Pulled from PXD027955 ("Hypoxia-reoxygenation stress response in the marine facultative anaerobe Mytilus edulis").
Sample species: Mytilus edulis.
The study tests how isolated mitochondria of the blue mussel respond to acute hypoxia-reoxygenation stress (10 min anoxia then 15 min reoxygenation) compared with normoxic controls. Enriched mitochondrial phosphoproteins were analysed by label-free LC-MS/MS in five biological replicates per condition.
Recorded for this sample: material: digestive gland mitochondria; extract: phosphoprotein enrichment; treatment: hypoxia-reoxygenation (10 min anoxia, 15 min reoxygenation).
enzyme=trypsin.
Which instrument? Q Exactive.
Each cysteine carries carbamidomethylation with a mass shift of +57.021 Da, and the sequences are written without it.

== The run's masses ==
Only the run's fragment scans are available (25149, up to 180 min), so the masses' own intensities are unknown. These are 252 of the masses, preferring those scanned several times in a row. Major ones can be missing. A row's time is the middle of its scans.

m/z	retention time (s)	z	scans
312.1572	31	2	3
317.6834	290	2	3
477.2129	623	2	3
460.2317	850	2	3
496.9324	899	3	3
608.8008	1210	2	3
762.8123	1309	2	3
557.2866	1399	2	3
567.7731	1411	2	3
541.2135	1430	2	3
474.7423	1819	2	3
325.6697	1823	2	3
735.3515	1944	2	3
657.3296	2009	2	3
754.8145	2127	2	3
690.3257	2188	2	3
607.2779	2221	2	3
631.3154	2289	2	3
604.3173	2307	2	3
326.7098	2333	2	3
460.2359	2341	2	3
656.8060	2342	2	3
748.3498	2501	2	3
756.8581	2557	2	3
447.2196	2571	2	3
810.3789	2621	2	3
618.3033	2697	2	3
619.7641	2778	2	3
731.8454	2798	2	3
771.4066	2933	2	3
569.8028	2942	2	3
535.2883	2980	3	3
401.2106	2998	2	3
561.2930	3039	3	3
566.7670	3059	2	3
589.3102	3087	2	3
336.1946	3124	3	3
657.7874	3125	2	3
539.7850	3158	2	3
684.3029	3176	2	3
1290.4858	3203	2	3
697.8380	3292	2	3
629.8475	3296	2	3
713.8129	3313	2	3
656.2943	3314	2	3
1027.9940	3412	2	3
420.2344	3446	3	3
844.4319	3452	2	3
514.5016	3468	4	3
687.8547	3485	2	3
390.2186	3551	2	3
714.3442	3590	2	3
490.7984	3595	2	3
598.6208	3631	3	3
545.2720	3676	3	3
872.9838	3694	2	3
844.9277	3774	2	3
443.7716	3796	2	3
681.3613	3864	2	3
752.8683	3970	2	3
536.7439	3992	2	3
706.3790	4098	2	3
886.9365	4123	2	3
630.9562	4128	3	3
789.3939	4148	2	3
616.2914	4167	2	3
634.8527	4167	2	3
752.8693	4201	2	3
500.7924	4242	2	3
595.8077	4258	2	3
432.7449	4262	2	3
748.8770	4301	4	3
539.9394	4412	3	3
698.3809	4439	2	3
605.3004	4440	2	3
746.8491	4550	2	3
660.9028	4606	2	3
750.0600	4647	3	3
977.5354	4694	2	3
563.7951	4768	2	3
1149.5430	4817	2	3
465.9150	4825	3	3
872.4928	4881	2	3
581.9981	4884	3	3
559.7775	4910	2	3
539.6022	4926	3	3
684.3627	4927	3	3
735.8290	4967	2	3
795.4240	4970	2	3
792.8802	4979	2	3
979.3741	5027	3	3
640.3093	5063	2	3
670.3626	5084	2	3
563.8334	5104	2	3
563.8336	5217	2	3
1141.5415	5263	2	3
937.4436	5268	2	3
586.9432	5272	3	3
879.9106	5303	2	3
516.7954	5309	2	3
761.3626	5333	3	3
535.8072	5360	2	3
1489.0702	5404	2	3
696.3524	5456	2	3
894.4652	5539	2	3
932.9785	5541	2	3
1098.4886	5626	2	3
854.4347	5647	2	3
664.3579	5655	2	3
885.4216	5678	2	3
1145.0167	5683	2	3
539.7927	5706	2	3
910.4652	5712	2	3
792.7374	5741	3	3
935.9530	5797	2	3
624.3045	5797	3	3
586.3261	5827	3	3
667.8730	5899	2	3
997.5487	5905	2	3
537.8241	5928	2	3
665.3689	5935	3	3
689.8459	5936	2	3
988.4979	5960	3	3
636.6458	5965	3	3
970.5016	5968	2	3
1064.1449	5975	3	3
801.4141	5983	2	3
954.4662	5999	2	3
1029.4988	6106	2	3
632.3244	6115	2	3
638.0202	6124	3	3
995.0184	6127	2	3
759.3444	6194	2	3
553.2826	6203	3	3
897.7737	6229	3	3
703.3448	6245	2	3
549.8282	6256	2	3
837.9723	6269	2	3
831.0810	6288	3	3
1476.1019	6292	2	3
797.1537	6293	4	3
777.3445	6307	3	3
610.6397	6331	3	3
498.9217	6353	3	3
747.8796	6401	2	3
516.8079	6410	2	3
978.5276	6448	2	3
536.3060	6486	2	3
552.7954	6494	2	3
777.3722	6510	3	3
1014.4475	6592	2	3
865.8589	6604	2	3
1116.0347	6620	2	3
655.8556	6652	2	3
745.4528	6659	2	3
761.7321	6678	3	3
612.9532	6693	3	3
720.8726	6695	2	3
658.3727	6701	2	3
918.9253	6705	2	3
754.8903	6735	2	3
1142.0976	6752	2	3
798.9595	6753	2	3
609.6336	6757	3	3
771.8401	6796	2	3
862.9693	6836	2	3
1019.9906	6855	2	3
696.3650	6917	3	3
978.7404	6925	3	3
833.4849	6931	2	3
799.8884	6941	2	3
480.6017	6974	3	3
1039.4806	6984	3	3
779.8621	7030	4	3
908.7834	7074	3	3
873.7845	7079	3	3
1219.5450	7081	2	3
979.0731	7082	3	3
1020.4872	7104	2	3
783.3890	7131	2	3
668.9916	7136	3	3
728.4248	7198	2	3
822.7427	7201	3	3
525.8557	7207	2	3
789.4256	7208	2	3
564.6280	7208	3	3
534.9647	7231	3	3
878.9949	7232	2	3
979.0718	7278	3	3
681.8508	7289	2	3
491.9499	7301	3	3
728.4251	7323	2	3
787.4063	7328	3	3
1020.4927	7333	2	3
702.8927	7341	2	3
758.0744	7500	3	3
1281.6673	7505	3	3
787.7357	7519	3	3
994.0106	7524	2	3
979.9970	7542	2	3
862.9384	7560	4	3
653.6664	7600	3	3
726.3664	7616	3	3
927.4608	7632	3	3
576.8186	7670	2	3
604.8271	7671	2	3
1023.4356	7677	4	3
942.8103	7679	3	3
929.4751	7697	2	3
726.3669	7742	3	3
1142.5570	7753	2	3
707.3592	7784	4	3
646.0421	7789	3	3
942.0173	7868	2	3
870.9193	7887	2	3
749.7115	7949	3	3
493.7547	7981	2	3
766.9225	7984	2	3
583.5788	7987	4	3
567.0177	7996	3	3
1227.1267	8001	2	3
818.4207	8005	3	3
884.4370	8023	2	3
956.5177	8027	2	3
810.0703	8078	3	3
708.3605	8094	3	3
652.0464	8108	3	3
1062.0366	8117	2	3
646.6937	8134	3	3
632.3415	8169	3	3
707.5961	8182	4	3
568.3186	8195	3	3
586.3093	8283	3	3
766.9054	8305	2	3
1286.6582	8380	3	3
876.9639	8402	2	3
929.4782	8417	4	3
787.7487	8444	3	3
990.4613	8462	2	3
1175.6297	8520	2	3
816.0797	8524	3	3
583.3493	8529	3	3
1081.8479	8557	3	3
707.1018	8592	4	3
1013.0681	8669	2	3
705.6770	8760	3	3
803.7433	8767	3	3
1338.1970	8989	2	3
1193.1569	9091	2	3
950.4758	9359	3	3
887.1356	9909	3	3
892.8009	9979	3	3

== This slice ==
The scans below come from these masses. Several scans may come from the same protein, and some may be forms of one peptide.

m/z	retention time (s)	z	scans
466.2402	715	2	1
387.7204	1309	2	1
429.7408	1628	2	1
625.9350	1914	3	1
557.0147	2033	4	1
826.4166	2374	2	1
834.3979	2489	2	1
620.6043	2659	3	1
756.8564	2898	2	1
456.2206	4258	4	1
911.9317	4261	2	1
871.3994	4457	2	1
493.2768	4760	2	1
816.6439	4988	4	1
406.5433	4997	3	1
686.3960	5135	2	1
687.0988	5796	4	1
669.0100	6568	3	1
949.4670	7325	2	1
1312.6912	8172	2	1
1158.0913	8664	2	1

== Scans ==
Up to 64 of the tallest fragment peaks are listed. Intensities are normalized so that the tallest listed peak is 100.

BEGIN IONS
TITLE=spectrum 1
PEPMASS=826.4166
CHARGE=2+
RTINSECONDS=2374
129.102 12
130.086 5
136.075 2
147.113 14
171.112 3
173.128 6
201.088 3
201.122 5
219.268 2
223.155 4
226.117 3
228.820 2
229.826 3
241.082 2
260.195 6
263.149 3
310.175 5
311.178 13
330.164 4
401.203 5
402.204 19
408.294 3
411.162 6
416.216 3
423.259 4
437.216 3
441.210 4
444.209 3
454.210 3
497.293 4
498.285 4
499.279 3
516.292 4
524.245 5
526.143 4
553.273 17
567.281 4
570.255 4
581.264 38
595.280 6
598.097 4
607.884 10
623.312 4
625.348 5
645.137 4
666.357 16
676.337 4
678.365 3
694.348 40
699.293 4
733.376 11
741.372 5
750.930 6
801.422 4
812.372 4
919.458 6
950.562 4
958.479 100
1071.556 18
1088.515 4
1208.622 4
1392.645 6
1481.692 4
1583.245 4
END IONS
Ranked matches:
1. VASGEHLPQSQEELK [99%]
Marked peaks: y8 958.479, b7 694.348, b6 581.264, y9 1071.556, a6 553.273, a7 666.357, y1 147.113, y1-H2O 129.102, y6 733.376, internal SGEH 411.162, y2 260.195, b9 919.458, y1-NH3 130.086, b7-H2O 676.337, y10 1208.622, internal PQSQEE 699.293, internal PQSQ 441.210, internal PQ 226.117, b5 444.209, b2 171.112

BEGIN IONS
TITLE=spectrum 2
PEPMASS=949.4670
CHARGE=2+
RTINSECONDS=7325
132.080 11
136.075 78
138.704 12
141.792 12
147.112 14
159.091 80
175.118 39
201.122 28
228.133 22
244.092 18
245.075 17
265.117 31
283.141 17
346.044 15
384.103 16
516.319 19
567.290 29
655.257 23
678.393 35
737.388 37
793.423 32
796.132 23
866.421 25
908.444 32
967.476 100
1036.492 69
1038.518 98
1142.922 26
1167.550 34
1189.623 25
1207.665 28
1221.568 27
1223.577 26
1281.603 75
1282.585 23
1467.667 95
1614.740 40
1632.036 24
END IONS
Ranked matches:
1. IGIFGENEATEGLSFTGR [99%]
Marked peaks: y9 967.476, y10 1038.518, y14 1467.667, y12 1281.603, y15 1614.740, y1 175.118, y7 737.388, y11 1167.550, y5 567.290, internal LS 201.122, y8 866.421, internal EN 244.092

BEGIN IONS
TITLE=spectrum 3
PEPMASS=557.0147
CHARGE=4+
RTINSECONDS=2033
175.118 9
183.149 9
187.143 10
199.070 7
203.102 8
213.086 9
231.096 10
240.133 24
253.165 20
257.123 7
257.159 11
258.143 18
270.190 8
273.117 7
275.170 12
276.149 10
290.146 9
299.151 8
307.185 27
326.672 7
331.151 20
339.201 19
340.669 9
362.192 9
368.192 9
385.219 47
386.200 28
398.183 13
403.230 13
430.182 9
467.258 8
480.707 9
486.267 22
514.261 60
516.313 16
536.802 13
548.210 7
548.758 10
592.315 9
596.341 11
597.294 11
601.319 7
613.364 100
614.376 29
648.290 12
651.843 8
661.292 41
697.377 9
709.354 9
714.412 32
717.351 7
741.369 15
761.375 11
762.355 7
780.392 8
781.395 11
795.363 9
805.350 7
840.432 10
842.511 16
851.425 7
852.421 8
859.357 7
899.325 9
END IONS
Ranked matches:
1. IRDEM[Oxidation]M[Oxidation]DTETEKTPLQQK [99%]
Marked peaks: y5 613.364, b4 514.261, b3 385.219, b5 661.292, y6 714.412, y3-NH3 386.200, y5++ 307.185, a4 486.267, b2-NH3 253.165, b5++ 331.151, internal PLQ 339.201, y2-NH3 258.143, y7 842.511, y4 516.313, y9++ 536.802, y3 403.230, y2 275.170, y5-NH3 596.341, b5-CH4SO 597.294, y2-H2O 257.159, internal TE 231.096, y12++ 709.354, y6-NH3 697.377, y10-H2O++ 592.315, internal TE-H2O 213.086, b3-NH3 368.192, internal PLQQ 467.258, b2 270.190, y11++ 651.843, internal TE-CO 203.102, internal RDEM[Oxidation] 548.210, b7-CH4SO 859.357, internal QQ 257.123, y10++ 601.319

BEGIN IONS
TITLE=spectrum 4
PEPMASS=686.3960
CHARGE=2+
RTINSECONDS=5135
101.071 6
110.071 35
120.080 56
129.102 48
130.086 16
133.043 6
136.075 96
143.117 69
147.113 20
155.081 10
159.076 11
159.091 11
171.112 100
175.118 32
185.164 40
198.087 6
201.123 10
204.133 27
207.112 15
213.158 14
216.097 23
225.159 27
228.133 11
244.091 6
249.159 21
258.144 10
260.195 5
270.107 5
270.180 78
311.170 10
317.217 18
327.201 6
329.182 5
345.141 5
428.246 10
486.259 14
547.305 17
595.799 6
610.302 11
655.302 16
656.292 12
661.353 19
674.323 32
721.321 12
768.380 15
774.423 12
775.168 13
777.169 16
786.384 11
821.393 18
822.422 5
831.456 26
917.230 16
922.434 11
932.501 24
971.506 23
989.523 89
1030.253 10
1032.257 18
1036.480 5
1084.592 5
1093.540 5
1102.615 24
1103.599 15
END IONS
Ranked matches:
1. GIVIGTGLNTEIGK [99%]
Marked peaks: b2 171.112, y10 989.523, b3 270.180, a2 143.117, y1-H2O 129.102, internal IV-CO 185.164, y2 204.133, y8 831.456, y11 1102.615, y9 932.501, internal NT 216.097, y10-H2O 971.506, y1 147.113, y6 661.353, y3 317.217, y5 547.305, y1-NH3 130.086, y10-H2O++ 486.259, internal IV 213.158, internal LN 228.133, internal GT 159.076, y4-H2O 428.246, internal LNT-H2O 311.170, internal NT-H2O 198.087, internal LNT 329.182, y11-H2O 1084.592, internal NTE 345.141

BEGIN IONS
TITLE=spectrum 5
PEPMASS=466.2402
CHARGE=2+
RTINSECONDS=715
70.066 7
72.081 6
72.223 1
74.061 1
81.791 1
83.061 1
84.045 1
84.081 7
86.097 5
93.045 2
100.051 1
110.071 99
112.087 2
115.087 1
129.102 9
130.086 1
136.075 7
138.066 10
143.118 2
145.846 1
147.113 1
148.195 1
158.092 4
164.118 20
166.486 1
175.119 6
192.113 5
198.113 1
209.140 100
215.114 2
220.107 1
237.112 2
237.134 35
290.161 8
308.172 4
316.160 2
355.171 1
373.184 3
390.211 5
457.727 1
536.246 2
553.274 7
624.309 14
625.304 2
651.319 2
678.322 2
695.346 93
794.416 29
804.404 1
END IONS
Ranked matches:
1. HVAAYGTGR [99%]
Marked peaks: a2 209.140, immonium H 110.071, y7 695.346, b2 237.134, y8 794.416, y6 624.309, b3-H2O 290.161, immonium Y 136.075, y5 553.274, y1 175.119, immonium V 72.081, y4 390.211, y1-NH3 158.092, b3 308.172, y4-NH3 373.184, immonium R-NH3 112.087, y2-NH3 215.114, y3-NH3 316.160, y5-NH3 536.246, y7-NH3 678.322, p-NH3++ 457.727, immonium T 74.061

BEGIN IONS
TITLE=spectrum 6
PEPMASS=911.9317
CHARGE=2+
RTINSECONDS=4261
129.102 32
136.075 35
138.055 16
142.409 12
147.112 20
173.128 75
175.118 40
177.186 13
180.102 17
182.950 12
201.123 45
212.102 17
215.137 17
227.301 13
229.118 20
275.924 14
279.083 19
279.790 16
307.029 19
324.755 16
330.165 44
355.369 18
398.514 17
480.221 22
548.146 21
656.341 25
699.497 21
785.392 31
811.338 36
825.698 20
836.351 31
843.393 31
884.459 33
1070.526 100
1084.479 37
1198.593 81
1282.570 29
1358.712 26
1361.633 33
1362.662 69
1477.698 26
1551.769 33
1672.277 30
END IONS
Ranked matches:
1. TVEMYQWVEHESKR picked at isotope +1 [99%]
Marked peaks: y8 1070.526, y9 1198.593, a2 173.128, b2 201.123, b3 330.165, y1 175.118, immonium Y 136.075, y10 1361.633, y7 884.459, y6 785.392, y5 656.341, internal VE 229.118

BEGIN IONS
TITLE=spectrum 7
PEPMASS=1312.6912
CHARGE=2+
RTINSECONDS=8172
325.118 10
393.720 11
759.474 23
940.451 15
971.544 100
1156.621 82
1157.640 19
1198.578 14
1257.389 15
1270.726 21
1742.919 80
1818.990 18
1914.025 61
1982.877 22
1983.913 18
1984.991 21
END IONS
Ranked matches:
1. VTFEYAGISGESLLGQPDTVSIIAR picked at isotope +1 [60%]
Marked peaks: y9 971.544, y11 1156.621, y17 1742.919, y7 759.474

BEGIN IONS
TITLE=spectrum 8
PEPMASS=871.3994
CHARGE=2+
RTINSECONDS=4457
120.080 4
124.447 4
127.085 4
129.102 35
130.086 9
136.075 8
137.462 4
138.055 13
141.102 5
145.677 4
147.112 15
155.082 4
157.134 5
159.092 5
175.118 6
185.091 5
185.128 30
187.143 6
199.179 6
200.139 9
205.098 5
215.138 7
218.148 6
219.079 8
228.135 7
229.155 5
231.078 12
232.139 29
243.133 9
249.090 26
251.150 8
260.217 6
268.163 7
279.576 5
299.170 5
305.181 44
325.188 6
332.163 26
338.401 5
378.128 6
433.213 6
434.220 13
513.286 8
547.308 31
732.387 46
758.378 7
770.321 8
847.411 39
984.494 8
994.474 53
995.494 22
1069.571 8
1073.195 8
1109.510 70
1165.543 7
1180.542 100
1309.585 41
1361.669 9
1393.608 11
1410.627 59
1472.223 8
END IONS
Ranked matches:
1. IAM[Oxidation]TEADFDGQLESAK [99%]
Marked peaks: y11 1180.542, y10 1109.510, y13 1410.627, y9 994.474, y7 732.387, y3 305.181, y12 1309.585, y8 847.411, y1-H2O 129.102, y5 547.308, b2 185.128, internal M[Oxidation]T 249.090, b3 332.163, y1 147.112, y4 434.220, internal M[Oxidation]T-H2O 231.078, y13-NH3 1393.608, internal LE 243.133, y2-H2O 200.139, y1-NH3 130.086, internal AM[Oxidation] 219.079, internal LE-CO 215.138, b3-CH4SO 268.163, internal DFD 378.128, b4 433.213, y2 218.148, internal GQL 299.170, a2 157.134, immonium F 120.080

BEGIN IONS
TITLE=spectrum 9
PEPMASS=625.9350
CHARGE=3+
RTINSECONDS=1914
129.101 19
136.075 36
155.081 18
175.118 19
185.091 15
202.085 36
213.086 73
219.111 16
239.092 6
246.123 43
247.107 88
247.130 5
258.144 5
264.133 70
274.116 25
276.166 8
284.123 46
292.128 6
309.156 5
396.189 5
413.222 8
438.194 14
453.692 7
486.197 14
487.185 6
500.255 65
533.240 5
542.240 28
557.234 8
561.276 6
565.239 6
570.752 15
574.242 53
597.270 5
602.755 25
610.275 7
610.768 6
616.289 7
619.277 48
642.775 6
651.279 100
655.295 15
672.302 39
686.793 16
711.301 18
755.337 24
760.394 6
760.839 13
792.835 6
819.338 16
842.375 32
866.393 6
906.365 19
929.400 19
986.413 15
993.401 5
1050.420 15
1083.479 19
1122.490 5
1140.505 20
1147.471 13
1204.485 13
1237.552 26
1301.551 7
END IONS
Ranked matches:
1. QYPDAPGPGSSM[Oxidation]GDSHTR [99%]
Marked peaks: y13++ 651.279, internal PD 213.086, a2 264.133, y4 500.255, y11++ 574.242, y13-CH4SO++ 619.277, internal PDA 284.123, b6 672.302, immonium Y 136.075, y8-CH4SO 842.375, y11-CH4SO++ 542.240, y13-CH4SO 1237.552, y12++ 602.755, b2-H2O 274.116, y7-CH4SO 755.337, y12-CH4SO 1140.505, y1 175.118, y11-CH4SO 1083.479, y8 906.365, y9-CH4SO 929.400, internal PG 155.081, b7-H2O 711.301, y14++ 686.793, y7 819.338, y10 1050.420, y12-CH4SO++ 570.752, internal PD-CO 185.091, internal PDAPG 438.194, b4-H2O 486.197, y11 1147.471, b12 1204.485, y16-CH4SO++ 760.839, b5-H2O 557.234, y3 413.222, y2 276.166, y13 1301.551, y8++ 453.692, b4-NH3 487.185, y16++ 792.835, b2 292.128, y11-H2O++ 565.239, internal PGPG 309.156, y5-H2O 597.270, internal PGPGS 396.189, y9 993.401

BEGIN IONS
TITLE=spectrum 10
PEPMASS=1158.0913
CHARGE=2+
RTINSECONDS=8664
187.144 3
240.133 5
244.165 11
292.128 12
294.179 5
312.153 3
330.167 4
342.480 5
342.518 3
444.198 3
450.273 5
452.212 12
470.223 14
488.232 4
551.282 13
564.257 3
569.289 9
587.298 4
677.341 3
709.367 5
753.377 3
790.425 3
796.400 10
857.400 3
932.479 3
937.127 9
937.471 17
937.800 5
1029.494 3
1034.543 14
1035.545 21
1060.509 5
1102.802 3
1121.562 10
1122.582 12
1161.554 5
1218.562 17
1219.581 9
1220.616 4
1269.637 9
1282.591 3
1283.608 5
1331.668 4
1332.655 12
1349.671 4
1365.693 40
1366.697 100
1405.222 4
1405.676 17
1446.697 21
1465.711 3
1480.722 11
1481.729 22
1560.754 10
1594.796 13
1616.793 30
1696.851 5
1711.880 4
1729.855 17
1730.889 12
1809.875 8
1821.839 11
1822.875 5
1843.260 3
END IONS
Ranked matches:
1. LTYQN[Deamidated]TLDPFSPFLLCASAR [55%]
2. LTYQNTLDPFSPFLLCASAR picked at isotope +1 [30%]
A deamidated peptide is hard to tell from a heavier isotope of the unmodified one.
Marked peaks, taking the likeliest candidate: y12 1365.693, y9 1034.543, y13 1480.722, y10 1121.562, y16 1809.875, y5 564.257, b9-H2O 1029.494, y6 677.341, a2 187.144, y7 790.425

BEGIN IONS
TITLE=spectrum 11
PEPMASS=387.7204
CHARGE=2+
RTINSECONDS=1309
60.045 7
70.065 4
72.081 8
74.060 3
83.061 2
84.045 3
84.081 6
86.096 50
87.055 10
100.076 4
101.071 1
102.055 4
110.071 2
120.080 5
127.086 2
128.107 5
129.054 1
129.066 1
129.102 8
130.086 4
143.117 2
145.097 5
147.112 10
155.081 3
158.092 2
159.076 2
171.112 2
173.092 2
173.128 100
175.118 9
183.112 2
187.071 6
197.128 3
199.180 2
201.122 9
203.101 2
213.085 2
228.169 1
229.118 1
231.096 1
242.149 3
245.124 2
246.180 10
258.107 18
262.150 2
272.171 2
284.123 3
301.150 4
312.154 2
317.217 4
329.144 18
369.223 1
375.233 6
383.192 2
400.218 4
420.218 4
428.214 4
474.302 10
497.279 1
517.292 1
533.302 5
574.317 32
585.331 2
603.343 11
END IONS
Ranked matches:
1. SLGEAAVK [98%]
Marked peaks: a2 173.128, immonium L/I 86.096, y6 574.317, internal GEA 258.107, internal GEAA 329.144, y2 246.180, y1 147.112, b2 201.122, immonium V 72.081, y1-H2O 129.102, a1 60.045, immonium K-NH3 84.081, internal GE 187.071, immonium E 102.055, y1-NH3 130.086, y3 317.217, immonium E-H2O 84.045, internal AAV 242.149, internal LG-CO 143.117, internal GE-CO 159.076, internal LG 171.112, b2-H2O 183.112, y5 517.292, y2-H2O 228.169

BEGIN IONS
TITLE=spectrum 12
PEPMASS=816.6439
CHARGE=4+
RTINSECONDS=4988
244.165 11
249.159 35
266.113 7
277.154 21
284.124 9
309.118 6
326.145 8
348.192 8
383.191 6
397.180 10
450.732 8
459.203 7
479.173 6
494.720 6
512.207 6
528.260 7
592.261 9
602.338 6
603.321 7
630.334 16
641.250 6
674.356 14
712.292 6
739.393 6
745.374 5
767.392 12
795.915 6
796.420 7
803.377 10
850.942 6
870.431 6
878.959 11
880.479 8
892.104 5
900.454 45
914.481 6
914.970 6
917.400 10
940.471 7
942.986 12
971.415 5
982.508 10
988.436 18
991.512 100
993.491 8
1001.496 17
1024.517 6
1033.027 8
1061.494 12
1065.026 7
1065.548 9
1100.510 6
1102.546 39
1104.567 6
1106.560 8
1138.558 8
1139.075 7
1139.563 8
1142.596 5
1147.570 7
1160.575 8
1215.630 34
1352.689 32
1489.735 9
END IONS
Ranked matches:
1. IYAEDPNNAFM[Oxidation]PGAGPLHHLTTPEASQNVR [99%]
Marked peaks: y19++ 991.512, y8 900.454, y10 1102.546, a2 249.159, y11 1215.630, y12 1352.689, b2 277.154, b9 988.436, y9 1001.496, y6 674.356, y18++ 942.986, y16++ 878.959, b8 917.400, y19-H2O++ 982.508, internal PNNA 397.180, b5 592.261, y13 1489.735, y21-CH4SO++ 1106.560, y21++ 1138.558, y8++ 450.732, internal PNN 326.145, y20-CH4SO++ 1033.027, b3 348.192, y20++ 1065.026, y5 603.321, y17++ 914.481, internal YAED 479.173, b9-NH3 971.415, y13++ 745.374

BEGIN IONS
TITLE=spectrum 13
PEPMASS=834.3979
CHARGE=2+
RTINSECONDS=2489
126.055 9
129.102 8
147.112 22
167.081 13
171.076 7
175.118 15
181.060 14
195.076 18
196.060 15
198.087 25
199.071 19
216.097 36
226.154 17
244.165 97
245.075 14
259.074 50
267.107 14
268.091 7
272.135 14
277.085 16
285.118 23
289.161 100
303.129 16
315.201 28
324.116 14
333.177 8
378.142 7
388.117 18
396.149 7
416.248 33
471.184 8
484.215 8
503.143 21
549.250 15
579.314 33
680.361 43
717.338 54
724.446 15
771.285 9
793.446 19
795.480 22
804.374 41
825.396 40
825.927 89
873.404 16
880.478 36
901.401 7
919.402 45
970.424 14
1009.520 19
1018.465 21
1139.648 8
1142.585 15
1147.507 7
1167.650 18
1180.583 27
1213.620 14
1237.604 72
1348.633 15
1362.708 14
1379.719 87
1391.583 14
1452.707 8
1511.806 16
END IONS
Ranked matches:
1. QSSQGGNESLTYTAPK [99%]
Marked peaks: y2 244.165, y12 1237.604, y6 680.361, p-H2O++ 825.396, y8 880.478, b2 216.097, y4 416.248, y5 579.314, y3 315.201, y11 1180.583, b2-H2O 198.087, b3-H2O 285.118, y1 147.112, y9 1009.520, y7 793.446, b2-NH3 199.071, y2-H2O 226.154, b3 303.129, y13-NH3 1348.633, b10-H2O 970.424, b8-NH3 771.285, b5-NH3 471.184, y1-H2O 129.102, y14 1452.707
Another precursor seems to contribute: EM[Oxidation]EDEVDSPATDDAK, 2+, precursor 834.33. Ions: b2 277.085, y3 333.177, y5 549.250, y7 717.338, y8 804.374, y9 919.402, y10 1018.465, y11 1147.507, y13 1391.583

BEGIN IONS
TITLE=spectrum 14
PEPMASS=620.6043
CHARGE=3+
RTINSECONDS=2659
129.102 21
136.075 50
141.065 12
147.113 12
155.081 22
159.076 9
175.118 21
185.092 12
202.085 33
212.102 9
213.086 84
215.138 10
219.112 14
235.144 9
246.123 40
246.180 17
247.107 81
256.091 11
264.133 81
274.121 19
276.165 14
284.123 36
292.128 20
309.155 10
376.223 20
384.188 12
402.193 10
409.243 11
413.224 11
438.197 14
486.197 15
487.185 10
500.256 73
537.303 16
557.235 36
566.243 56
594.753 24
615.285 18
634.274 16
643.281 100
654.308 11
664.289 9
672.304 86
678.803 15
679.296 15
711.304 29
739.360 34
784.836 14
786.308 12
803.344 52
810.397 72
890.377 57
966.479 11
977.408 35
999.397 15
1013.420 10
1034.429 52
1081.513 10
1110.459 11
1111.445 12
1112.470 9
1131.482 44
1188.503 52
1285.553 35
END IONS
Relative to scan 9, the neutral mass is about 15.99 Da lighter. Recurring here: that scan's b2, b6, y1, y2, y3 and y4. Shifted by that mass: that scan's b12 to 1188.503, y7 to 803.344, y8 to 890.377, y9 to 977.408, y10 to 1034.429.
Ranked matches:
1. QYPDAPGPGSSMGDSHTR [99%]
Marked peaks: y13++ 643.281, b6 672.304, internal PD 213.086, a2 264.133, y4 500.256, y8 890.377, y11++ 566.243, y7 803.344, b12 1188.503, y10 1034.429, immonium Y 136.075, y11 1131.482, internal PDA 284.123, b5-H2O 557.235, y9 977.408, y13 1285.553, b7-H2O 711.304, y12++ 594.753, internal PG 155.081, y1 175.118, b2 292.128, b2-H2O 274.121, y5 615.285, y13-H2O++ 634.274, y14++ 678.803, b4-H2O 486.197, internal PDAPG 438.197, y16++ 784.836, y2 276.165, internal PD-CO 185.092, y3 413.224, internal PGPG 309.155, b4-NH3 487.185, internal GPG 212.102

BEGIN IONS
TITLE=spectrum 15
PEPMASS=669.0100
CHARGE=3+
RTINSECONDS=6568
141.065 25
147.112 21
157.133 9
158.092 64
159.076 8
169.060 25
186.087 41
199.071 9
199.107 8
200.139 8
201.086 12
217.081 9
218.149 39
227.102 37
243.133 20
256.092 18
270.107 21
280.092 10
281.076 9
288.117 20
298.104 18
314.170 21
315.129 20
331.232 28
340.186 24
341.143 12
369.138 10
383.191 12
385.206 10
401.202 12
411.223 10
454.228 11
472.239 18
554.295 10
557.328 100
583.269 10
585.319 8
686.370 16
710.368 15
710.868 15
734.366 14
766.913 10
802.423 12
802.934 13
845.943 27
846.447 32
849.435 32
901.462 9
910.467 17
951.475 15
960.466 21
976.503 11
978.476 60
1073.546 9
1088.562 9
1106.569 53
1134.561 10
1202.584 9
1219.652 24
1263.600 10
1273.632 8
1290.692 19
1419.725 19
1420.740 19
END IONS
Ranked matches:
1. NAESAIEALKEYEPEIAK [99%]
Marked peaks: y5 557.328, a2 158.092, y8 978.476, y9 1106.569, b2 186.087, y2 218.149, internal EP 227.102, y15++ isotope 846.447, y7 849.435, y3 331.232, y15++ 845.943, internal SA-H2O 141.065, b2-NH3 169.060, internal PEI 340.186, y10 1219.652, internal AES-H2O 270.107, internal AIE 314.170, y8-H2O 960.466, y1 147.112, b3 315.129, internal AES 288.117, internal IE 243.133, y11 1290.692, y12 isotope 1420.740, y12 1419.725, b3-NH3 298.104, y16++ 910.467, y6 686.370, y12++ isotope 710.868, y12++ 710.368, internal AE 201.086, internal ESAI 401.202, y14++ 802.423, internal AIEA 385.206, internal PEIA 411.223, y13++ 766.913, y16-H2O++ 901.462, y9-H2O 1088.562, internal ES 217.081, internal ES-H2O 199.071, internal SA 159.076, y2-H2O 200.139, internal EP-CO 199.107

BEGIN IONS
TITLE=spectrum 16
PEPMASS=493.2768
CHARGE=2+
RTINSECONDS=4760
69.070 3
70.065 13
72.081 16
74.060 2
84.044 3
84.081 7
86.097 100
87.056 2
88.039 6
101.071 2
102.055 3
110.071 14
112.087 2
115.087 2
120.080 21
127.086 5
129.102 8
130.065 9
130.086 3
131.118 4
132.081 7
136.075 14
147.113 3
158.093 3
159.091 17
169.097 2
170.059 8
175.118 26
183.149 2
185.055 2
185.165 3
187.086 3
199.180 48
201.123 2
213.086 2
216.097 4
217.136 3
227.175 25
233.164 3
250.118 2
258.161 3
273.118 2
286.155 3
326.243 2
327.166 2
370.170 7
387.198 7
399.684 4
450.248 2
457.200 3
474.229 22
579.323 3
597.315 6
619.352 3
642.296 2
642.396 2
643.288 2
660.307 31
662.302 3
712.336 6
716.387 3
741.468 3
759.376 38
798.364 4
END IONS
Ranked matches:
1. LIVWSPDR [99%]
Marked peaks: immonium L/I 86.097, a2 199.180, y6 759.376, y5 660.307, y1 175.118, b2 227.175, y4 474.229, immonium W 159.091, immonium V 72.081, immonium P 70.065, y3 387.198, y3-NH3 370.170, immonium D 88.039, y4-NH3 457.200, internal VW-CO 258.161, y1-NH3 158.093, internal VW 286.155, immonium R-NH3 112.087, internal PD 213.086, y2-NH3 273.118, b3 326.243, y5-H2O 642.296

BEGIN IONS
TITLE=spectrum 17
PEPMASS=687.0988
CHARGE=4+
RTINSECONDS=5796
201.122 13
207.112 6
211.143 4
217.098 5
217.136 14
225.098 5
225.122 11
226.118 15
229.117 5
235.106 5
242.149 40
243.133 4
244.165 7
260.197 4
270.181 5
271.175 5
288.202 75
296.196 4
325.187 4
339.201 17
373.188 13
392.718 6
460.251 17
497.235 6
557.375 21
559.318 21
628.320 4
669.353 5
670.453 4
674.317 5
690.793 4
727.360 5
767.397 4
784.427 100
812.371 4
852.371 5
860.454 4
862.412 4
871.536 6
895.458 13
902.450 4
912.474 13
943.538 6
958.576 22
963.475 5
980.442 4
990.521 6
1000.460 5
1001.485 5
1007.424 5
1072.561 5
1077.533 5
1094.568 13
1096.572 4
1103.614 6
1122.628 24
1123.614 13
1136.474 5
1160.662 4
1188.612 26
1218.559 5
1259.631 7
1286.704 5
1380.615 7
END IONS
Ranked matches:
1. IQMLEGVYYHSHYPLQPQVGDLR picked at isotope +2 [90%]
Marked peaks: y7 784.427, y2 288.202, b2 242.149, y10 1122.628, y5 559.318, internal PLQ 339.201, y4 460.251, internal QP 226.118, internal DL-CO 201.122, b3 373.188, y8-NH3 895.458, y8 912.474, b2-NH3 225.122, y7++ 392.718, internal PQVGD 497.235, internal HS 225.098, internal DL 229.117, y2-NH3 271.175, y7-NH3 767.397, internal PL 211.143, internal LE 243.133, internal PQV 325.187

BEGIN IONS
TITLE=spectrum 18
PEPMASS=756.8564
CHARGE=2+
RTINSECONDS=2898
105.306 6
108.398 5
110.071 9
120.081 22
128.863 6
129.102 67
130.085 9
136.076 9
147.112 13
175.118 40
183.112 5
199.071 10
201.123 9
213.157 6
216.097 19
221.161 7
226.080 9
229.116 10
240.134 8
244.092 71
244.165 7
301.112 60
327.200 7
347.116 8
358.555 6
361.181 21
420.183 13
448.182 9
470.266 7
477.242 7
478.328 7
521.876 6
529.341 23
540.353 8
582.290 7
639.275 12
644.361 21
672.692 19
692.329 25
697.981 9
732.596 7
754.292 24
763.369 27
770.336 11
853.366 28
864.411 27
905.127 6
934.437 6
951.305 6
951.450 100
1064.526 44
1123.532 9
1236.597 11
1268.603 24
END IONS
Ranked matches:
1. NEGFISTASQSQSR picked at isotope +1 [99%]
Marked peaks: y9 951.450, b2 244.092, b3 301.112, y10 1064.526, y1 175.118, y7 763.369, y8 864.411, y6 692.329, y12 1268.603, immonium F 120.081, a2 216.097, a4 420.183, b2-H2O 226.080, internal IS 201.123, b4 448.182, y4 477.242, internal IS-H2O 183.112

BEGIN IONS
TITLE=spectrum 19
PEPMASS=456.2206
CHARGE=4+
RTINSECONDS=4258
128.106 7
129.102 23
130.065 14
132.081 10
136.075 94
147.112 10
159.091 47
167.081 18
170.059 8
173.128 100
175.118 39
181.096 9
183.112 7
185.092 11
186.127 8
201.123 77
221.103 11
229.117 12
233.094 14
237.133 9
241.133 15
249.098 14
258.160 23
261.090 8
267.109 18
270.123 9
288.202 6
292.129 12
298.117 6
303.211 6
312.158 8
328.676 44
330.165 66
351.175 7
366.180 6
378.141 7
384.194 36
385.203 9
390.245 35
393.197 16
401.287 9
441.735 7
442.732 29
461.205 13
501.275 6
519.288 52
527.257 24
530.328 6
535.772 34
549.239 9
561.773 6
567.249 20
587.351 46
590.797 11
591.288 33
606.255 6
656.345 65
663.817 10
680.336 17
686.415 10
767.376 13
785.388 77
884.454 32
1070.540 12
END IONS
Ranked matches:
1. TVEMYQWVEHESKR [99%]
Marked peaks: a2 173.128, immonium Y 136.075, b2 201.123, y6 785.388, b3 330.165, y5 656.345, y4 519.288, immonium W 159.091, y5++ 328.676, y1 175.118, y6-H2O++ 384.194, y3 390.245, y8++ 535.772, y9-NH3++ 591.288, y7 884.454, y7++ 442.732, y8-NH3++ 527.257, internal EH 267.109, y6++ 393.197, internal EH-H2O 249.098, internal EM-CO 233.094, b4 461.205, y6-H2O 767.376, internal VE 229.117, y8 1070.540, internal YQ 292.129, y9-H2O++ 590.797, internal EM 261.090, b3-H2O 312.158, b2-H2O 183.112, b5-H2O 606.255, y2 303.211, y4-H2O 501.275

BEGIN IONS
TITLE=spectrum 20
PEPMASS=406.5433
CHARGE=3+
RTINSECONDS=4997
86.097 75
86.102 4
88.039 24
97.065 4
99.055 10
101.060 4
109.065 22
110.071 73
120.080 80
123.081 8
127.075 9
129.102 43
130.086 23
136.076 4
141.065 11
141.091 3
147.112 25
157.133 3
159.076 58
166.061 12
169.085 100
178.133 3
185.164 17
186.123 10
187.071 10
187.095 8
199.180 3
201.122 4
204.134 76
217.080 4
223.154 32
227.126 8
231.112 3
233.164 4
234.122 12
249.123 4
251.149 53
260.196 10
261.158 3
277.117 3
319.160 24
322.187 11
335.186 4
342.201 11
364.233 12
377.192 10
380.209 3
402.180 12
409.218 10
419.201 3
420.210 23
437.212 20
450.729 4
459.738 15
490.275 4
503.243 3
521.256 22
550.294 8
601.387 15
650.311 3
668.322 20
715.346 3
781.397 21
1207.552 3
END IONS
Ranked matches:
1. DALHIFTTDGK [99%]
Marked peaks: immonium F 120.080, y2 204.134, immonium L/I 86.097, immonium H 110.071, a2 159.076, internal LH 251.149, y1-H2O 129.102, internal LH-CO 223.154, y1 147.112, y3 319.160, a1 88.039, y1-NH3 130.086, y4 420.210, y5 521.256, b4 437.212, y6 668.322, y8++ 459.738, internal LHI 364.233, internal ALH 322.187, b2 187.071, a4 409.218, y2-H2O 186.123, b5 550.294, y8-H2O++ 450.729, internal IF-CO 233.164, internal FT 249.123, internal TD 217.080, y6-H2O 650.311, y5-H2O 503.243, internal FT-H2O 231.112, b4-H2O 419.201, internal IF 261.158

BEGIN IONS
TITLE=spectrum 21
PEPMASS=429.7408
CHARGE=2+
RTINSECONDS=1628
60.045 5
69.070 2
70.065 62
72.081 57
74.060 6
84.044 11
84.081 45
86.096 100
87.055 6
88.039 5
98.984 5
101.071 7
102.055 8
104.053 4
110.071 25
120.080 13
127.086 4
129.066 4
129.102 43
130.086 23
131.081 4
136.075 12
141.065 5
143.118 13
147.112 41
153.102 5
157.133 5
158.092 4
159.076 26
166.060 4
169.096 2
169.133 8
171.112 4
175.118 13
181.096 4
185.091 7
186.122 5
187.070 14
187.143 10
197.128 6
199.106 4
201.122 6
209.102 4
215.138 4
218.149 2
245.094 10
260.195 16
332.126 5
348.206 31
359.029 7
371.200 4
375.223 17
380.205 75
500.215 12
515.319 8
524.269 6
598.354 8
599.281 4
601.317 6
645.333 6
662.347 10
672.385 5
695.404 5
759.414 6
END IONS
Ranked matches:
1. VPM[Oxidation]SPAIK [98%]
Marked peaks: immonium L/I 86.096, y7++ 380.205, immonium P 70.065, immonium V 72.081, immonium K-NH3 84.081, y1-H2O 129.102, y1 147.112, y7-CH4SO++ 348.206, y1-NH3 130.086, y2 260.195, internal PM[Oxidation]SPA 500.215, internal PM[Oxidation] 245.094, y6 662.347, y5 515.319, y6-CH4SO 598.354, a2 169.133, internal SP 185.091, y7 759.414, b2 197.128, y6-NH3 645.333, immonium S 60.045, y7-CH4SO 695.404, internal PM[Oxidation]S 332.126, immonium M 104.053, y7-H2O++ 371.200, b6 599.281, internal PA 169.096

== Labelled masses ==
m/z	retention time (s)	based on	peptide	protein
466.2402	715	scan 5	HVAAYGTGR	Calcium-transporting ATPase (A0A8S3R0W7)
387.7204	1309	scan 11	SLGEAAVK	E6.4.1.4A (A0A8S3TR18)
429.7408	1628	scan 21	VPM[Oxidation]SPAIK	Calcium-transporting ATPase (A0A8S3R0W7)
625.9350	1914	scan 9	QYPDAPGPGSSM[Oxidation]GDSHTR	Transmembrane protein 43 (A0A8S3QMJ4)
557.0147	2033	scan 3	IRDEM[Oxidation]M[Oxidation]DTETEKTPLQQK	Calcium-transporting ATPase (A0A8S3R0W7)
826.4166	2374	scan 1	VASGEHLPQSQEELK	E6.4.1.4A (A0A8S3TR18)
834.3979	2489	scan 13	QSSQGGNESLTYTAPK	peptidylprolyl isomerase (A0A8S3TYQ9)
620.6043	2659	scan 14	QYPDAPGPGSSMGDSHTR	Transmembrane protein 43 (A0A8S3QMJ4)
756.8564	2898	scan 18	NEGFISTASQSQSR picked at isotope +1	peptidylprolyl isomerase (A0A8S3TYQ9)
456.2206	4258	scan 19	TVEMYQWVEHESKR	Transmembrane protein 43 (A0A8S3QMJ4)
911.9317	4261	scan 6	TVEMYQWVEHESKR picked at isotope +1	Transmembrane protein 43 (A0A8S3QMJ4)
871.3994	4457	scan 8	IAM[Oxidation]TEADFDGQLESAK	E6.4.1.4A (A0A8S3TR18)
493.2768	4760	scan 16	LIVWSPDR	E6.4.1.4A (A0A8S3TR18)
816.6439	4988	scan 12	IYAEDPNNAFM[Oxidation]PGAGPLHHLTTPEASQNVR	E6.4.1.4A (A0A8S3TR18)
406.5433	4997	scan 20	DALHIFTTDGK	E6.4.1.4A (A0A8S3TR18)
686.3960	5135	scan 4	GIVIGTGLNTEIGK	Calcium-transporting ATPase (A0A8S3R0W7)
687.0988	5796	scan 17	IQMLEGVYYHSHYPLQPQVGDLR picked at isotope +2	Transmembrane protein 43 (A0A8S3QMJ4)
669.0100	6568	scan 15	NAESAIEALKEYEPEIAK	Calcium-transporting ATPase (A0A8S3R0W7)
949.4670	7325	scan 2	IGIFGENEATEGLSFTGR	Calcium-transporting ATPase (A0A8S3R0W7)
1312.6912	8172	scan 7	VTFEYAGISGESLLGQPDTVSIIAR picked at isotope +1 (uncertain)	Transmembrane protein 43 (A0A8S3QMJ4), if the peptide is right
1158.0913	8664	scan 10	LTYQN[Deamidated]TLDPFSPFLLCASAR (uncertain)	E6.4.1.4A (A0A8S3TR18)

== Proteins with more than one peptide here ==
- Scans 1, 8, 10, 11, 12, 16 and 20: 7 peptides of E6.4.1.4A (MEDL_48741, A0A8S3TR18). These scans cover residues 190-205, 274-281, 335-349, 359-388, 410-417, 497-516 and 588-598 of its 700 residues.
- Scans 2, 3, 4, 5, 15 and 21: 6 peptides of Calcium-transporting ATPase (MEDL_15217, A0A8S3R0W7). These scans cover residues 19-36, 129-160, 443-450, 456-464 and 547-564 of its 907 residues.
- Scans 6, 9, 14, 17 and 19: 3 peptides of Transmembrane protein 43 (MEDL_10933, A0A8S3QMJ4). These scans cover residues 5-22, 124-137 and 225-247 of its 391 residues. Scan 7 may belong here too.
- Scans 13 and 18: 2 peptides of peptidylprolyl isomerase (MEDL_49013, A0A8S3TYQ9). These scans cover residues 30-45 and 590-603 of its 1250 residues.